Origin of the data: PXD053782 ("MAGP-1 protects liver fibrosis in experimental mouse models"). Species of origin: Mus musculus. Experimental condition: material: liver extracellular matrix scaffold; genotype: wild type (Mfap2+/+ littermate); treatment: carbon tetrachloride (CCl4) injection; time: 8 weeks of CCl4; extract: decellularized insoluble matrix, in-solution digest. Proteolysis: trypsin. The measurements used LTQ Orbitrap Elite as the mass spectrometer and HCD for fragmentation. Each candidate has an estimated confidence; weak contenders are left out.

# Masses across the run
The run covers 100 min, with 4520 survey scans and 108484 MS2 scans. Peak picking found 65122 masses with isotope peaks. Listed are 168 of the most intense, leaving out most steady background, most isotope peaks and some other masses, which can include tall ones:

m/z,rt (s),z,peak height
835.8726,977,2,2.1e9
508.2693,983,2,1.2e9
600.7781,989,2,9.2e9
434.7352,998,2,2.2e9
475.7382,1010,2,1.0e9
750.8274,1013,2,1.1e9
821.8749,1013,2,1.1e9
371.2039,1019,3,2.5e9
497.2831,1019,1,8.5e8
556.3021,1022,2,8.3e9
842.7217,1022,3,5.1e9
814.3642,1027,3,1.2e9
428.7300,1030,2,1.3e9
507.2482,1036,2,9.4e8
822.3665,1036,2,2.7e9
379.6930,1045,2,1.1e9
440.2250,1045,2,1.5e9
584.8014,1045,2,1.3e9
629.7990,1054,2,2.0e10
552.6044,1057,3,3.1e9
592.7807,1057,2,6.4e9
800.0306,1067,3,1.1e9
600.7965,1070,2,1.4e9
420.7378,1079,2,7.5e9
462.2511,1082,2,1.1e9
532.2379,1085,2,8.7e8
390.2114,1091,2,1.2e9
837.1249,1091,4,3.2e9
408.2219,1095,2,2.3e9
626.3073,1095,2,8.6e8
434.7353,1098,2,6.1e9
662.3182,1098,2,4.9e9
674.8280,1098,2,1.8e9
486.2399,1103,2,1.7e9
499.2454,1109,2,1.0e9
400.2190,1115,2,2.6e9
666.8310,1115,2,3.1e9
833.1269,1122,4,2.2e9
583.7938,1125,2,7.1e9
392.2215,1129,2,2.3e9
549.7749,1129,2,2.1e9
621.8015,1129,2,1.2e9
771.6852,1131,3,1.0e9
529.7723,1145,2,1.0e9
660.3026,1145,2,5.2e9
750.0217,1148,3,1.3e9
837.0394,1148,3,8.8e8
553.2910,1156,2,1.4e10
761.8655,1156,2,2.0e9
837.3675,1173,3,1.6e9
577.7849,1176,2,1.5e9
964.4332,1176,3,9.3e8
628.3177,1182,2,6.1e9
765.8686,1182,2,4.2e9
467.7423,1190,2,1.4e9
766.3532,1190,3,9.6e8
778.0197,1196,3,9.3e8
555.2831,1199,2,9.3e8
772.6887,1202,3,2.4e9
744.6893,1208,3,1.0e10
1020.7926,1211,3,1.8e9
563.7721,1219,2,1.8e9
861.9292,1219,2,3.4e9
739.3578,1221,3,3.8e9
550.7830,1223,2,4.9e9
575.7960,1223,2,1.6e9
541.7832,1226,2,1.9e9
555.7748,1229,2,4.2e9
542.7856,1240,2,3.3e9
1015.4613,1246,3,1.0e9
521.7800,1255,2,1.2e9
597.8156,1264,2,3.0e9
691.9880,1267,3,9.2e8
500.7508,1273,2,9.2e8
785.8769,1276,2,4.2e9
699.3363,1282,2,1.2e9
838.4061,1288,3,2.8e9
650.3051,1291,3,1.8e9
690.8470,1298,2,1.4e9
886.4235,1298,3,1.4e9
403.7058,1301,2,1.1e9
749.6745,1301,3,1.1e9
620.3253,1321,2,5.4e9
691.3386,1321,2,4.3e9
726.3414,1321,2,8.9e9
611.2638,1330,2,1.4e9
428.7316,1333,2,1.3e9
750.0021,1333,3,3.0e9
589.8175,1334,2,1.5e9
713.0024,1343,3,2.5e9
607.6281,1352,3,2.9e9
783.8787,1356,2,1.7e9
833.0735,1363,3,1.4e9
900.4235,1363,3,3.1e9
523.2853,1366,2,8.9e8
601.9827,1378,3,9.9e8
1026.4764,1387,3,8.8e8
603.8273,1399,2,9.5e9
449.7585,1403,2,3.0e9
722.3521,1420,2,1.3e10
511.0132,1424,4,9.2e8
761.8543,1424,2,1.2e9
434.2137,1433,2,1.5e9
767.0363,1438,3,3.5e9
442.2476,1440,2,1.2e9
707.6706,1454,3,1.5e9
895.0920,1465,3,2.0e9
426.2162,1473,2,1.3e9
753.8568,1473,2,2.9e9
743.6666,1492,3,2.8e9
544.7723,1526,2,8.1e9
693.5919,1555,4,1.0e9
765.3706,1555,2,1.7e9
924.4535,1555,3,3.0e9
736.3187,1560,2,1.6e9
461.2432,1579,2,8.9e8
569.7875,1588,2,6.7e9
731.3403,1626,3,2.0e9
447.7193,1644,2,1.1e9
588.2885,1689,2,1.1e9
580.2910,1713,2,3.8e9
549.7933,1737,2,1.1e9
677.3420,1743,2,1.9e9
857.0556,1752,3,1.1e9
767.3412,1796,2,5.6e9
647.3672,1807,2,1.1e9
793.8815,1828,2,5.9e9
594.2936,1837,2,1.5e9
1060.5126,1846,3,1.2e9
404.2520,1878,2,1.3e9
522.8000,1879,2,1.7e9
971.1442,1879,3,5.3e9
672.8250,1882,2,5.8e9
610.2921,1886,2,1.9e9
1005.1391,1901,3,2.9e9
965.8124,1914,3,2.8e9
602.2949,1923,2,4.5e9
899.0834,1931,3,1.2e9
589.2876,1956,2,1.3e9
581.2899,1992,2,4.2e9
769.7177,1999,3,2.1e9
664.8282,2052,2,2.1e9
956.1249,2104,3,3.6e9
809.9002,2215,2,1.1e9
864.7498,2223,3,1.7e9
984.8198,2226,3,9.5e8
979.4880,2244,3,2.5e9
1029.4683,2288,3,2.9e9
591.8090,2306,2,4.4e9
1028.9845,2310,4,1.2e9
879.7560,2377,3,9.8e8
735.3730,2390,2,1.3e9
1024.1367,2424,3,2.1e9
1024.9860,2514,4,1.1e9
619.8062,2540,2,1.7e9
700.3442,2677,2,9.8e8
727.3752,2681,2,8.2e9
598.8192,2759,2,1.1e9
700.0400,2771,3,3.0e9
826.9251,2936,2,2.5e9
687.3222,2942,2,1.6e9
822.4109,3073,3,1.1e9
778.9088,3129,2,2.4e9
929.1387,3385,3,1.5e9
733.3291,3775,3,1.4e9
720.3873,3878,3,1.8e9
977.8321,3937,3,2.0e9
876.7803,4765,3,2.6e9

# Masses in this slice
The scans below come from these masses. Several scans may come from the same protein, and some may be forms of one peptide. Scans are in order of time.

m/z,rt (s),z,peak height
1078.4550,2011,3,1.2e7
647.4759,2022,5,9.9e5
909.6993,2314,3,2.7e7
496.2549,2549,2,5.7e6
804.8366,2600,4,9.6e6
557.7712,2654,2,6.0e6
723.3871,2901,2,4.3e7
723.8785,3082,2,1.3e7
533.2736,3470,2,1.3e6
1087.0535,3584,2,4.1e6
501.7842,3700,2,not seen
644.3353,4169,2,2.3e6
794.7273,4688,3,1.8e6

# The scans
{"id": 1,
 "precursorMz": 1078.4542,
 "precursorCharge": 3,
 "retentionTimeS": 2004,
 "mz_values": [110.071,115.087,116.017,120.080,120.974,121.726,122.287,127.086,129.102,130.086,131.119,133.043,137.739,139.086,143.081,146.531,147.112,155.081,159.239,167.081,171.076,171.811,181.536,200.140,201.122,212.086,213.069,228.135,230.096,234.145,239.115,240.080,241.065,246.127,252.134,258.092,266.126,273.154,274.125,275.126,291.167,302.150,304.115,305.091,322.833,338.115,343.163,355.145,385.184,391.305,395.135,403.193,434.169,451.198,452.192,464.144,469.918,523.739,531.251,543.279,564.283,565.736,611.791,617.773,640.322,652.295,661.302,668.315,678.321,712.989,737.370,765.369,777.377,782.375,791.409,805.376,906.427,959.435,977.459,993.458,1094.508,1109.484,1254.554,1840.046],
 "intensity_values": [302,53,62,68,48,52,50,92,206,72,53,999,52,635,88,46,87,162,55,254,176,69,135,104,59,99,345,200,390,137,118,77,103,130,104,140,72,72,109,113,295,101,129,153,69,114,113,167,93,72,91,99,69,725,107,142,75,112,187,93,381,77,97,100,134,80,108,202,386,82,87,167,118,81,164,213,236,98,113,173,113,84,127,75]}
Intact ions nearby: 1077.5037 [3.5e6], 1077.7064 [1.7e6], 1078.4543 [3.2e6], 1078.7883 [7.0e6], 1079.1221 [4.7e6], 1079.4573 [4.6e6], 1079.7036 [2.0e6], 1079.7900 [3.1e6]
Assigned peaks: 110.071 is immonium H, 120.080 is immonium F, 127.086 is int. PG-CO, 129.102 is y1-H2O, 130.086 is y1-NH3, 133.043 is a1, 147.112 is y1, 155.081 is int. PG, 200.140 is int. IN-CO, 228.135 is int. IN, 230.096 is a2, 234.145 is y2, 239.115 is int. HT, 240.080 is b2-H2O, 252.134 is int. PPG, 258.092 is b2, 266.126 is int. QH, 273.154 is y3-H2O, 275.126 is int. HH, 291.167 is y3, 302.150 is int. PGF, 304.115 is int. TSD, 305.091 is int. C[Carbamidomethyl]GS, 343.163 is int. IDN, 355.145 is b3, 434.169 is y4-NH3, 451.198 is y4, 464.144 is int. C[Carbamidomethyl]TSD, 564.283 is y5, 617.773 is b11++, 661.302 is y6-NH3, 668.315 is int. PGFTQH, 678.321 is y6, 791.409 is y7, 906.427 is y8, 993.458 is y9, 1094.508 is y10, 1254.554 is y11
Possible peptides:
#1 C[Carbamidomethyl]PPGFTQHHTAC[Carbamidomethyl]IDNNEC[Carbamidomethyl]TSDINLC[Carbamidomethyl]GSK [99%]

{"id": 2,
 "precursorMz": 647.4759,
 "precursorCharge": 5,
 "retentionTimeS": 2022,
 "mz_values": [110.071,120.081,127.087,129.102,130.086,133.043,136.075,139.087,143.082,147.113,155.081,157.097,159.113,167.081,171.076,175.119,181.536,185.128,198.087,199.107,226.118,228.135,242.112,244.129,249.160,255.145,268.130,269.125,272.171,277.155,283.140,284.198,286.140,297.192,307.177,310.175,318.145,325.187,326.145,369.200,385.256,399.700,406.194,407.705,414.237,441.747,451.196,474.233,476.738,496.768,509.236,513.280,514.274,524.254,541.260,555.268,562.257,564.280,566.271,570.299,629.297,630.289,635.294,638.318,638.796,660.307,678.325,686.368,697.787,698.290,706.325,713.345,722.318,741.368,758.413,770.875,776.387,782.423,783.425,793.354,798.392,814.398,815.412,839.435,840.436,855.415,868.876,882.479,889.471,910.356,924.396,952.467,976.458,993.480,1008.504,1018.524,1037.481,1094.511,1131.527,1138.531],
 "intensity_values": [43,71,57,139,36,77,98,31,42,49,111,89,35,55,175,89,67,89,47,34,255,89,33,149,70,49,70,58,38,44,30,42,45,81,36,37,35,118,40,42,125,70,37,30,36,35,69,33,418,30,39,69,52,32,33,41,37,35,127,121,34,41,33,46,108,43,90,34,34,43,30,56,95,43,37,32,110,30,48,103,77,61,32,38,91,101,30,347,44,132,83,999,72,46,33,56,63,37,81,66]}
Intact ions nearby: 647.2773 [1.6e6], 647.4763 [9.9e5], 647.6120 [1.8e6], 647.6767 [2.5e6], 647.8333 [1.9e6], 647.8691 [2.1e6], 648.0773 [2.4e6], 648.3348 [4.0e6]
The same neutral mass as scan 1, in a different charge state and at about the same time. Recurring here: scan 1's y1, y4, y5, y6, y9 and y10.
Assigned peaks: 110.071 is immonium H, 120.081 is immonium F, 129.102 is y1-H2O, 130.086 is y1-NH3, 133.043 is a1, 147.113 is y1, 451.196 is y4, 564.280 is y5, 660.307 is y6-H2O, 678.325 is y6, 697.787 is b12++, 698.290 is b12++ M+1, 868.876 is b15++, 993.480 is y9, 1094.511 is y10
Possible peptides:
#1 C[Carbamidomethyl]PPGFTQHHTAC[Carbamidomethyl]IDNNEC[Carbamidomethyl]TSDINLC[Carbamidomethyl]GSK [90%]

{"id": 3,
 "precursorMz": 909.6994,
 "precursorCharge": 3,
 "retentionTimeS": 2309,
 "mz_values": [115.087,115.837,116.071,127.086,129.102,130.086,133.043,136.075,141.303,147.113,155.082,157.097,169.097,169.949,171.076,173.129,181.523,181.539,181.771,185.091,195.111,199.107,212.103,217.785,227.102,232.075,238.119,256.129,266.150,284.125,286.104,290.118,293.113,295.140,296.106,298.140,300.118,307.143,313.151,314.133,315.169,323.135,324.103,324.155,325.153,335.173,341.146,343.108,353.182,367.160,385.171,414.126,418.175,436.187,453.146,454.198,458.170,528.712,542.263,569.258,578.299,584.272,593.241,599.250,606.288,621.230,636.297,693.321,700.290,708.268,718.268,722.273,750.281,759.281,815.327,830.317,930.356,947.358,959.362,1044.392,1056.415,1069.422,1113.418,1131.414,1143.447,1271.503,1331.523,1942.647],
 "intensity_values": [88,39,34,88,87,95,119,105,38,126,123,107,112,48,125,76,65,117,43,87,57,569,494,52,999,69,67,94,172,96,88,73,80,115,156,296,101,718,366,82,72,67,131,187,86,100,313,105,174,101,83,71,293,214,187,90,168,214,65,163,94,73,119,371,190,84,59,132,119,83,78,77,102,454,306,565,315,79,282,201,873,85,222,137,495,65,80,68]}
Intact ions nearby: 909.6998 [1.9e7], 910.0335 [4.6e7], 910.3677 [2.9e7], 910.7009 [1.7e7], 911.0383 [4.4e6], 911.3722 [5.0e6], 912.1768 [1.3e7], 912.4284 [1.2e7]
Assigned peaks: 127.086 is int. GP-CO, 129.102 is y1-H2O, 130.086 is y1-NH3, 133.043 is immonium C(cam), 136.075 is immonium Y, 147.113 is y1, 155.082 is int. GP, 157.097 is int. SP-CO, 169.097 is int. PA, 185.091 is int. SP, 195.111 is int. PP, 199.107 is int. PE-CO, 212.103 is b3, 227.102 is int. PE, 232.075 is int. AC[Carbamidomethyl], 238.119 is int. PAS-H2O, 256.129 is int. PAS, 266.150 is int. PPA, 284.125 is int. GPE, 290.118 is y2-NH3, 293.113 is int. YE, 296.106 is int. C[Carbamidomethyl]Y-CO, 298.140 is int. PEA, 307.143 is y2, 313.151 is a4, 314.133 is int. SPE, 315.169 is int. NSL, 323.135 is b4-H2O, 324.103 is int. C[Carbamidomethyl]Y, 324.155 is int. PEP, 341.146 is b4, 353.182 is int. PPAS, 385.171 is int. SPEA, 418.175 is y3-H2O, 436.187 is y3, 453.146 is int. C[Carbamidomethyl]YE, 458.170 is int. PEAC[Carbamidomethyl], 528.712 is y8++, 569.258 is int. PPASSE, 599.250 is y4, 606.288 is b7, 621.230 is int. PEAC[Carbamidomethyl]Y, 693.321 is b8, 750.281 is int. PEAC[Carbamidomethyl]YE, 759.281 is y5, 830.317 is y6, 959.362 is y7, 1056.415 is y8, 1143.447 is y9
Possible peptides:
#1 GGPEPPASSEMDDNSLSPEAC[Carbamidomethyl]YEC[Carbamidomethyl]K [99%]

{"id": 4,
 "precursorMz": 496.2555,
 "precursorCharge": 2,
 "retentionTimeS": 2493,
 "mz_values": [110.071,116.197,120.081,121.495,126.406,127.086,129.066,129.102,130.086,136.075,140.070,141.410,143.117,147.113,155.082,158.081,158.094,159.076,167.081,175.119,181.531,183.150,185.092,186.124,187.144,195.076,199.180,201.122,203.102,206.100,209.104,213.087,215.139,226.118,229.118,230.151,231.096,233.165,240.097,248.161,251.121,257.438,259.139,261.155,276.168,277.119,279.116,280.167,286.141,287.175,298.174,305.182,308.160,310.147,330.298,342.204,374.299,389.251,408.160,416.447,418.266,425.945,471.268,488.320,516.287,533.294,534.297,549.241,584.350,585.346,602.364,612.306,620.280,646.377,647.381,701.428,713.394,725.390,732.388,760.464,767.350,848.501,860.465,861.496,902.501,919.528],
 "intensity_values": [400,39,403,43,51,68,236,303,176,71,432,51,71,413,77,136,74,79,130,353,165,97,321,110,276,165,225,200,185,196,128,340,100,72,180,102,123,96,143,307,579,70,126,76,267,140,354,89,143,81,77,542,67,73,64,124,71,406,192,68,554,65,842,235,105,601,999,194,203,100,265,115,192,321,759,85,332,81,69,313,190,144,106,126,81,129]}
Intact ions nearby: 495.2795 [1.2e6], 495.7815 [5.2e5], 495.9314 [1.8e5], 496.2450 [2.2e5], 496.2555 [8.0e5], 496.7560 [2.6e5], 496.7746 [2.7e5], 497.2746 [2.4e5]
Assigned peaks: 120.081 is immonium F, 158.094 is y1-NH3, 175.119 is y1, 251.121 is a2, 279.116 is b2, 408.160 is b3, 471.268 is y5, 584.350 is y6, 713.394 is y7, 860.465 is y8
Possible peptides:
#1 MFEIPAGAR [98%]
Apparently also in the isolation window: ETLIDLGTK/2 at m/z 495.28, with 147.113 is y1, 231.096 is b2, 248.161 is y2, 305.182 is y3, 418.266 is y4, 533.294 is y5, 646.377 is y6

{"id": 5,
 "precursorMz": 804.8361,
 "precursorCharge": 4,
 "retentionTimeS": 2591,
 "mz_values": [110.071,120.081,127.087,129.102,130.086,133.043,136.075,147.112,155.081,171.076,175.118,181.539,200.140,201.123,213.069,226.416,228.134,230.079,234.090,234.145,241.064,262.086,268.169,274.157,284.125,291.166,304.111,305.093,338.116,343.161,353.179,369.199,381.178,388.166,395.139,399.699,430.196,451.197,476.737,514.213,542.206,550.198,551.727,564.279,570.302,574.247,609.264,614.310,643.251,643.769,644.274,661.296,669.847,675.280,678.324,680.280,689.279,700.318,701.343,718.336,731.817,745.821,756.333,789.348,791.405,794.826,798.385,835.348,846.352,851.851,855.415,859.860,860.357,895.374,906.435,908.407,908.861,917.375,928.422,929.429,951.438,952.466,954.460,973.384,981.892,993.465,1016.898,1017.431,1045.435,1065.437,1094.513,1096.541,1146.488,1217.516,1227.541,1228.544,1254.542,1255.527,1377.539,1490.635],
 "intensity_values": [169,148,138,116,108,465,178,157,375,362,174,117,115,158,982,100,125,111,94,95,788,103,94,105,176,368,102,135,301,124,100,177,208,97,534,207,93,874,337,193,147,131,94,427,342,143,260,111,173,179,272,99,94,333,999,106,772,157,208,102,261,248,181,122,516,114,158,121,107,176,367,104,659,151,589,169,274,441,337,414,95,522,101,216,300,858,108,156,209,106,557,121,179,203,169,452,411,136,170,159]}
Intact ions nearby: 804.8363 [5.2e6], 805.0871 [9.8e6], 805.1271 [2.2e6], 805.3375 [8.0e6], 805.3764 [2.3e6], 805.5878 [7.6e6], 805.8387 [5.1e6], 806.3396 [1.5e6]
Compared with scan 1, this peptide measures about 17.03 Da lighter. Shared peaks include scan 1's y4, y5, y6, y7, y8, y9, y10 and y11. Moved by the same mass, divided by the ion's charge: scan 1's b2 to 241.064, b3 to 338.116, b11++ to 609.264.
Assigned peaks: 110.071 is immonium H, 120.081 is immonium F, 127.087 is int. PG-CO, 129.102 is y1-H2O, 130.086 is y1-NH3, 133.043 is immonium C(cam), 147.112 is y1, 155.081 is int. PG, 200.140 is int. IN-CO, 213.069 is a2, 228.134 is int. IN, 230.079 is int. DN, 234.090 is int. C[Carbamidomethyl]T-CO, 234.145 is y2, 241.064 is b2, 262.086 is int. C[Carbamidomethyl]T, 291.166 is y3, 304.111 is int. TSD, 305.093 is int. C[Carbamidomethyl]GS, 338.116 is b3, 343.161 is int. IDN, 388.166 is int. NLC[Carbamidomethyl], 395.139 is b4, 430.196 is int. SDIN, 451.197 is y4, 514.213 is b9-H2O++, 542.206 is b5, 564.279 is y5, 609.264 is b11++, 643.251 is b6, 661.296 is y6-NH3, 678.324 is y6, 680.280 is b12-H2O++, 689.279 is b12++, 745.821 is b13++, 791.405 is y7, 794.826 is b14-NH3++, 851.851 is b15-NH3++, 860.357 is b15++, 906.435 is y8, 908.861 is b16-NH3++, 917.375 is b16++, 973.384 is b17-NH3++, 981.892 is b17++, 993.465 is y9, 1017.431 is a9, 1045.435 is b9, 1094.513 is y10, 1146.488 is b10, 1217.516 is b11, 1254.542 is y11, 1377.539 is b12, 1490.635 is b13
Possible peptides:
#1 C[Pyro-carbamidomethyl]PPGFTQHHTAC[Carbamidomethyl]IDNNEC[Carbamidomethyl]TSDINLC[Carbamidomethyl]GSK [75%]

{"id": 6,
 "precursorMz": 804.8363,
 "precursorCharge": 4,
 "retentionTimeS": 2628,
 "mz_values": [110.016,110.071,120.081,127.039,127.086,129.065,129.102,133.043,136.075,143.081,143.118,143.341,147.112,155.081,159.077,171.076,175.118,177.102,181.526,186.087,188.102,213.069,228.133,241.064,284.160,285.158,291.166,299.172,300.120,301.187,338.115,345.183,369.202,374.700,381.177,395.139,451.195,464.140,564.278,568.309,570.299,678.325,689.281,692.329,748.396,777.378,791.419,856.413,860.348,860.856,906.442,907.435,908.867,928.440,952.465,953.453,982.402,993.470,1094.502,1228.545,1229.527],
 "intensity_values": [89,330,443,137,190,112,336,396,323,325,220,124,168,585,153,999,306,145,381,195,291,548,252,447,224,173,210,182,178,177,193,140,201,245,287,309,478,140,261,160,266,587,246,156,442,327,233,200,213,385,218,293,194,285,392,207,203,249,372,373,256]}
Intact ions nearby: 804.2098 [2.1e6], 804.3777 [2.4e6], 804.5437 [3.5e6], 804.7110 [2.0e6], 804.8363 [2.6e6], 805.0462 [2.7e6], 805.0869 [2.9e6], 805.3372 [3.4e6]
Against scan 1, this peptide measures about 17.02 Da lighter. Shared peaks include scan 1's y3, y4, y5, y6, y7, y8, y9 and y10. Moved by the same mass: scan 1's b2 to 241.064, b3 to 338.115.
Assigned peaks: 110.071 is immonium H, 120.081 is immonium F, 129.102 is y1-H2O, 133.043 is immonium C(cam), 147.112 is y1, 213.069 is a2, 241.064 is b2, 291.166 is y3, 338.115 is b3, 395.139 is b4, 451.195 is y4, 564.278 is y5, 678.325 is y6, 689.281 is b12++, 791.419 is y7, 860.348 is b15++, 860.856 is b15++ M+1, 906.442 is y8, 908.867 is b16-NH3++, 993.470 is y9, 1094.502 is y10
Possible peptides:
#1 C[Pyro-carbamidomethyl]PPGFTQHHTAC[Carbamidomethyl]IDNNEC[Carbamidomethyl]TSDINLC[Carbamidomethyl]GSK [75%]

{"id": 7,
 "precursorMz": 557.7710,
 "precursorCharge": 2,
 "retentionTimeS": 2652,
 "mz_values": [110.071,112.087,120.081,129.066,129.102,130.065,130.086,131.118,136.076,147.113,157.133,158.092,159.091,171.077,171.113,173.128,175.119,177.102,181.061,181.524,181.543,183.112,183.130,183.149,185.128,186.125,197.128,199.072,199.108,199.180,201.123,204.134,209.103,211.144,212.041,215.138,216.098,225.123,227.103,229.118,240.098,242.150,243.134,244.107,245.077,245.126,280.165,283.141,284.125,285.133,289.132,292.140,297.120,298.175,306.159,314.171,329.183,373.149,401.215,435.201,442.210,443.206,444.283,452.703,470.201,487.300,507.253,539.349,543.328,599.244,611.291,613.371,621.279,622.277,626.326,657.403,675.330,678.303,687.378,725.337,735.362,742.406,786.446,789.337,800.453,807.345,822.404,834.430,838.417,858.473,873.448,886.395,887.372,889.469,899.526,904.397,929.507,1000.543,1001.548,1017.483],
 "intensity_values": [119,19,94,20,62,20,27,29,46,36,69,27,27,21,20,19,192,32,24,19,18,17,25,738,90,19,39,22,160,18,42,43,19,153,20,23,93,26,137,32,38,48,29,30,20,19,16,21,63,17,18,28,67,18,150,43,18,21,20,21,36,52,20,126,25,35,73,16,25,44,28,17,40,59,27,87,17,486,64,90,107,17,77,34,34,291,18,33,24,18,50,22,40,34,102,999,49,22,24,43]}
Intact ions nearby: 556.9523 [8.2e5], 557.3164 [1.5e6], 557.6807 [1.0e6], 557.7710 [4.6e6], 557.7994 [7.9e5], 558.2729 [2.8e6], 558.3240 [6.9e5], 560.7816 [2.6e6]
Assigned peaks: 112.087 is immonium R-NH3, 158.092 is y1-NH3, 159.091 is immonium W, 175.119 is y1, 183.149 is a2, 199.108 is int. PE-CO, 211.144 is b2, 227.103 is int. PE, 244.107 is int. GW, 284.125 is int. PEG, 289.132 is y2-NH3, 306.159 is y2, 373.149 is int. EGW, 435.201 is y3, 452.703 is y7++, 470.201 is int. PEGW, 599.244 is int. PEGWE, 621.279 is y4, 678.303 is y5, 789.337 is y6-H2O, 807.345 is y6, 886.395 is y7-H2O, 887.372 is y7-NH3, 904.397 is y7, 1017.483 is y8
Possible peptides:
#1 PLPEGWEMR [99%]

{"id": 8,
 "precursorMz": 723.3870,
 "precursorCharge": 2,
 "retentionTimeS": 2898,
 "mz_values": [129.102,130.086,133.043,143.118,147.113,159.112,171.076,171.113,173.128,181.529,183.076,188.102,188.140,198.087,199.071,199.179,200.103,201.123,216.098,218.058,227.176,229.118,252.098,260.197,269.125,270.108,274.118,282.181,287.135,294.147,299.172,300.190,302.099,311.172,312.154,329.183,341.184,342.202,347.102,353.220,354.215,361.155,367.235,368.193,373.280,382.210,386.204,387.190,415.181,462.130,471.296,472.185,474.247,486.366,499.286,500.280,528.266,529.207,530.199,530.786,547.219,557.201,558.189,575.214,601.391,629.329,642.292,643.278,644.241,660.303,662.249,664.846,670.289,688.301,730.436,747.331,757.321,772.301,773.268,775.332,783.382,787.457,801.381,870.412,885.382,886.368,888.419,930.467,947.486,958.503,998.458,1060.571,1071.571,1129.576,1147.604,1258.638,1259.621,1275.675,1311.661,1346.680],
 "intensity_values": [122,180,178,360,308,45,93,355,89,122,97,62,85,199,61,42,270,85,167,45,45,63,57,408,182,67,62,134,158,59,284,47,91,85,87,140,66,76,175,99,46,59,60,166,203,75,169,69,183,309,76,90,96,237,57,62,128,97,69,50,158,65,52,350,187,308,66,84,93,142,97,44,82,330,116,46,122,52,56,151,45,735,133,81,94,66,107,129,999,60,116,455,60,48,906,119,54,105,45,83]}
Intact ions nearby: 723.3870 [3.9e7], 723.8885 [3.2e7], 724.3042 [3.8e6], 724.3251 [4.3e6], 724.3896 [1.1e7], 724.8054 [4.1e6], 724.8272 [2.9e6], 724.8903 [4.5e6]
Assigned peaks: 129.102 is y1-H2O, 130.086 is y1-NH3, 133.043 is immonium C(cam), 143.118 is a2, 147.113 is y1, 171.113 is b2, 173.128 is int. SL-CO, 188.102 is int. QS-CO, 198.087 is int. QS-H2O, 199.179 is int. LI-CO, 200.103 is int. AQ, 201.123 is int. SL, 216.098 is int. QS, 218.058 is int. C[Carbamidomethyl]G, 227.176 is int. LI, 229.118 is int. DL, 260.197 is y2, 269.125 is int. AQS-H2O, 287.135 is int. AQS, 299.172 is b3, 302.099 is int. GED, 311.172 is int. QSL-H2O, 329.183 is int. QSL, 342.202 is int. DLI, 347.102 is int. C[Carbamidomethyl]GE, 361.155 is int. SLC[Carbamidomethyl], 368.193 is b4-H2O, 373.280 is y3, 386.204 is b4, 415.181 is int. GEDL, 462.130 is int. C[Carbamidomethyl]GED, 471.296 is a5, 474.247 is y8++, 486.366 is y4, 499.286 is b5, 530.786 is y9++, 601.391 is y5, 629.329 is y11-H2O++, 642.292 is b6-NH3, 664.846 is y12-H2O++, 730.436 is y6, 787.457 is y7, 930.467 is y8-NH3, 947.486 is y8, 1060.571 is y9, 1147.604 is y10, 1258.638 is y11-NH3
Possible peptides:
#1 VAQSLC[Carbamidomethyl]GEDLIIK [99%]

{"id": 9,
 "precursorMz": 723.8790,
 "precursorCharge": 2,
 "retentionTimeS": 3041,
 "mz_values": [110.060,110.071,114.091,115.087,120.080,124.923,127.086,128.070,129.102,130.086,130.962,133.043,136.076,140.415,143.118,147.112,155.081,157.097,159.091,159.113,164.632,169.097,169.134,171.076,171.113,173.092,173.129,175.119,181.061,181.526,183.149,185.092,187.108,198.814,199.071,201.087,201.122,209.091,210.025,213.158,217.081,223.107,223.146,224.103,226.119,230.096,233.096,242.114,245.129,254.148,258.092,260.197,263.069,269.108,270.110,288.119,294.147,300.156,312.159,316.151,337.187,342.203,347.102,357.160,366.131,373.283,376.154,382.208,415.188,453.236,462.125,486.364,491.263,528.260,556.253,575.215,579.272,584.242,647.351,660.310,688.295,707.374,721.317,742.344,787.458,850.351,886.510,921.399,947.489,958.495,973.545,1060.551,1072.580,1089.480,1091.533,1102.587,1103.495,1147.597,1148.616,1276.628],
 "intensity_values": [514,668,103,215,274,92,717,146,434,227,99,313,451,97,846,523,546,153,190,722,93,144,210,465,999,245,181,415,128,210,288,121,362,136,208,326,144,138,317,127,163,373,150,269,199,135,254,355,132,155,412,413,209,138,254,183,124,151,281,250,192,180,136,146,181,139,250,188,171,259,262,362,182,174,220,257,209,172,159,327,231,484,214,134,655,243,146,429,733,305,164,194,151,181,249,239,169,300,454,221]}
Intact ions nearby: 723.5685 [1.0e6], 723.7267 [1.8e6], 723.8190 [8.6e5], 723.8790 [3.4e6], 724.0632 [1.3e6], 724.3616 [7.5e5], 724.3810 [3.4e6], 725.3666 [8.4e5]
Relative to scan 8, the neutral mass is about 0.98 Da heavier. Recurring here: that scan's y1, y2, y3, y4, y7, y8, y9 and y10. Shifted by that mass: scan 8's b3 to 300.156.
Assigned peaks: 129.102 is y1-H2O, 130.086 is y1-NH3, 133.043 is immonium C(cam), 143.118 is a2, 147.112 is y1, 171.113 is b2, 260.197 is y2, 270.110 is int. AQ[Deamidated]S-H2O, 288.119 is int. AQ[Deamidated]S, 300.156 is b3, 342.203 is int. DLI, 347.102 is int. C[Carbamidomethyl]GE, 373.283 is y3, 486.364 is y4, 660.310 is b6, 787.458 is y7, 947.489 is y8, 1060.551 is y9, 1147.597 is y10, 1276.628 is y11
Possible peptides:
#1 VAQ[Deamidated]SLC[Carbamidomethyl]GEDLIIK [99%]

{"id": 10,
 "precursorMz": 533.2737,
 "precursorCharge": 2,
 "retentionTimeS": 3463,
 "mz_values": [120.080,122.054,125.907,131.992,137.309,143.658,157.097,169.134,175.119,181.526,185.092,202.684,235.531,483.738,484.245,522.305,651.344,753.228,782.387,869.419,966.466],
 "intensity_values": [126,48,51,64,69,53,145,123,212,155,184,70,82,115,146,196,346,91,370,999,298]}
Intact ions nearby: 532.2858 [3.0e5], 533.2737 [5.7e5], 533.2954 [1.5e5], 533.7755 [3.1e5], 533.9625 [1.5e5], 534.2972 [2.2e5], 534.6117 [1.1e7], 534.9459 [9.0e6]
Assigned peaks: 120.080 is immonium F, 157.097 is int. PS-CO, 169.134 is a2, 175.119 is y1, 185.092 is int. PS, 483.738 is y8++, 522.305 is y4, 651.344 is y5, 782.387 is y6, 869.419 is y7, 966.466 is y8
Possible peptides:
#1 VPSMESLFR [99%]

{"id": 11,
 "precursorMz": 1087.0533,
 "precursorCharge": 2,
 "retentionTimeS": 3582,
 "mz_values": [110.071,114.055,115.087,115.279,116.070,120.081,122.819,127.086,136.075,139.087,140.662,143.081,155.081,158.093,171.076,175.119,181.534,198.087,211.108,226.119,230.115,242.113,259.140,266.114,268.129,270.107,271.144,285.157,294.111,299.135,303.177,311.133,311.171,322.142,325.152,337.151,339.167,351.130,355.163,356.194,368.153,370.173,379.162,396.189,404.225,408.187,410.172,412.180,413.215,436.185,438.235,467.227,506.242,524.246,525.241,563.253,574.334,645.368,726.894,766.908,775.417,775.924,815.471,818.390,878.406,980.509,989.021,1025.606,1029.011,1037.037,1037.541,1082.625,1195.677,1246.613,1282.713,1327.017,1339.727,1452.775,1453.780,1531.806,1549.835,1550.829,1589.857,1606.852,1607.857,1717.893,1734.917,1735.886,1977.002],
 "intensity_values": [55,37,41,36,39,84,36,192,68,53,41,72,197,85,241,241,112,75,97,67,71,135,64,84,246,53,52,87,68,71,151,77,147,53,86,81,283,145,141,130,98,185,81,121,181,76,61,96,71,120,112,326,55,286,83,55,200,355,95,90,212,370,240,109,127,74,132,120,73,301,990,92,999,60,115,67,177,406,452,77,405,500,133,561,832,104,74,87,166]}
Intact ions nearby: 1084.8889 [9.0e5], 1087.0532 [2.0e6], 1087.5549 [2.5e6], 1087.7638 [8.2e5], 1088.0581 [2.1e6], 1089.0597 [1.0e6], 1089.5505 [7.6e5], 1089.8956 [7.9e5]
Assigned peaks: no ion series assigned
Possible peptides: unknown

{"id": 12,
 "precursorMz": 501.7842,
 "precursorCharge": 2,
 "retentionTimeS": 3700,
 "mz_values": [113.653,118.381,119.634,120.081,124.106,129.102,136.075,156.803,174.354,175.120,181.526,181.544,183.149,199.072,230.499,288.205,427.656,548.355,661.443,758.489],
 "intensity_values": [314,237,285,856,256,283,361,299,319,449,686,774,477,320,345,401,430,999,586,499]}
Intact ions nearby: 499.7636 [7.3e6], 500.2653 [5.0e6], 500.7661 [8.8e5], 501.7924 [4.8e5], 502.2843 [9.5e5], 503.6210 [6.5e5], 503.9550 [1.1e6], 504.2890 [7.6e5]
Assigned peaks: 120.081 is immonium F, 175.120 is y1, 288.205 is y2, 548.355 is y4, 661.443 is y5, 758.489 is y6
Possible peptides:
#1 EDPLFIIR [99%]

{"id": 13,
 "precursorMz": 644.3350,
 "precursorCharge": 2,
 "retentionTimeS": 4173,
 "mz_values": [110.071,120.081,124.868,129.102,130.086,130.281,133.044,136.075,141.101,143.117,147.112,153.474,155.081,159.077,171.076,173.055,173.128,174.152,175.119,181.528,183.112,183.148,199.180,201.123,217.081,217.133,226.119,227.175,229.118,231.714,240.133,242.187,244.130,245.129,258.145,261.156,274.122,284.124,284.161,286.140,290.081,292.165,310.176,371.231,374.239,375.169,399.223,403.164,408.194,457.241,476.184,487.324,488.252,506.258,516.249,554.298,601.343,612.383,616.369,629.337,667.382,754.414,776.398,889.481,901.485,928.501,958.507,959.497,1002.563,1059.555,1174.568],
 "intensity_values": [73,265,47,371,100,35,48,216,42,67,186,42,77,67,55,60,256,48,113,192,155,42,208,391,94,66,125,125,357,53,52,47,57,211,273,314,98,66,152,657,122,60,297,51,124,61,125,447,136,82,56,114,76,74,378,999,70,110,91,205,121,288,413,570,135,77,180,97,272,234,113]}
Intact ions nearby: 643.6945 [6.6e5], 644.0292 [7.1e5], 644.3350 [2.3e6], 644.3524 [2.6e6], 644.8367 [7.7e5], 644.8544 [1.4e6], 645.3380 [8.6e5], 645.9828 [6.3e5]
Assigned peaks: 120.081 is immonium F, 129.102 is y1-H2O, 130.086 is y1-NH3, 136.075 is immonium Y, 147.112 is y1, 201.123 is a2, 229.118 is b2, 292.165 is y2-H2O, 310.176 is y2, 408.194 is int. PFY, 457.241 is y3, 516.249 is b5-H2O, 554.298 is y4, 667.382 is y5, 754.414 is y6, 901.485 is y7, 958.507 is y8, 1059.555 is y9, 1174.568 is y10
Possible peptides:
#1 IDTGFSLPFYK [99%]

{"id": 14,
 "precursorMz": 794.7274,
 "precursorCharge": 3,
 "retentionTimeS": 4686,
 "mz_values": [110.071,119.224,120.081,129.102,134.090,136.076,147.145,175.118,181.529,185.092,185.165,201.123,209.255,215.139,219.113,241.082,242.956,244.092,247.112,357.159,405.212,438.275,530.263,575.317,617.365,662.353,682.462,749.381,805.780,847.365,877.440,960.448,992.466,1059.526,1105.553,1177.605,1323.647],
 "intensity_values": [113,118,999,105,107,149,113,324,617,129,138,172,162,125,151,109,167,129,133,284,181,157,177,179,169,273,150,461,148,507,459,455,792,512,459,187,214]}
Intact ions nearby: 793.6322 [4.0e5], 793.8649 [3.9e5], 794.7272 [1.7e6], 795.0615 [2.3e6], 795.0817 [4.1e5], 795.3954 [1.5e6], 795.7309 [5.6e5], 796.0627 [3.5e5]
Assigned peaks: 120.081 is immonium F, 136.076 is immonium Y, 175.118 is y1, 215.139 is int. IT, 219.113 is int. FA, 244.092 is int. DQ, 357.159 is b3, 405.212 is y3, 575.317 is y5, 662.353 is y6, 749.381 is y7, 847.365 is b7, 877.440 is y8, 960.448 is b8, 992.466 is y9, 1059.526 is b9, 1105.553 is y10, 1323.647 is y12
Possible peptides:
#1 C[Carbamidomethyl]PVYPTELVFALDQSSGITER [99%]

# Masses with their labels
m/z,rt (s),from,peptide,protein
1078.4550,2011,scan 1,C[Carbamidomethyl]PPGFTQHHTAC[Carbamidomethyl]IDNNEC[Carbamidomethyl]TSDINLC[Carbamidomethyl]GSK,Fbn1
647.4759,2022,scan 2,C[Carbamidomethyl]PPGFTQHHTAC[Carbamidomethyl]IDNNEC[Carbamidomethyl]TSDINLC[Carbamidomethyl]GSK,Fbn1
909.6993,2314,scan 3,GGPEPPASSEMDDNSLSPEAC[Carbamidomethyl]YEC[Carbamidomethyl]K,Fbn1
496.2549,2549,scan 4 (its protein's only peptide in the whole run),MFEIPAGAR,Adamts2 (rests on one peptide)
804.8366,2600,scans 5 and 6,C[Pyro-carbamidomethyl]PPGFTQHHTAC[Carbamidomethyl]IDNNEC[Carbamidomethyl]TSDINLC[Carbamidomethyl]GSK (uncertain),"Fbn1, if the peptide is right"
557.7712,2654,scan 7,PLPEGWEMR,Itch
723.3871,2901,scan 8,VAQSLC[Carbamidomethyl]GEDLIIK,Tardbp
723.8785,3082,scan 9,VAQ[Deamidated]SLC[Carbamidomethyl]GEDLIIK,Tardbp
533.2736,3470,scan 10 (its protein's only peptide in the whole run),VPSMESLFR,Golga4 (rests on one peptide)
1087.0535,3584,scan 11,no label,-
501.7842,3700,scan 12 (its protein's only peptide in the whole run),EDPLFIIR,Cwc25 (rests on one peptide)
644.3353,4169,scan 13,IDTGFSLPFYK,Itch (or a close relative)
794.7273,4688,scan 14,C[Carbamidomethyl]PVYPTELVFALDQSSGITER,Col6a5

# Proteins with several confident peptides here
- Scans 1, 2 and 3: 2 peptides of Fibrillin-1 (Fbn1, Q61554). These scans cover residues 2513-2540 and 2697-2721 of its 2873 residues. Scans 5 and 6 may belong here too.
- Scans 7 and 13: 2 peptides of E3 ubiquitin-protein ligase Itchy (Itch, Q8C863). These scans cover residues 440-448 and 616-626 of its 864 residues. 1 of the peptides could also come from a close relative.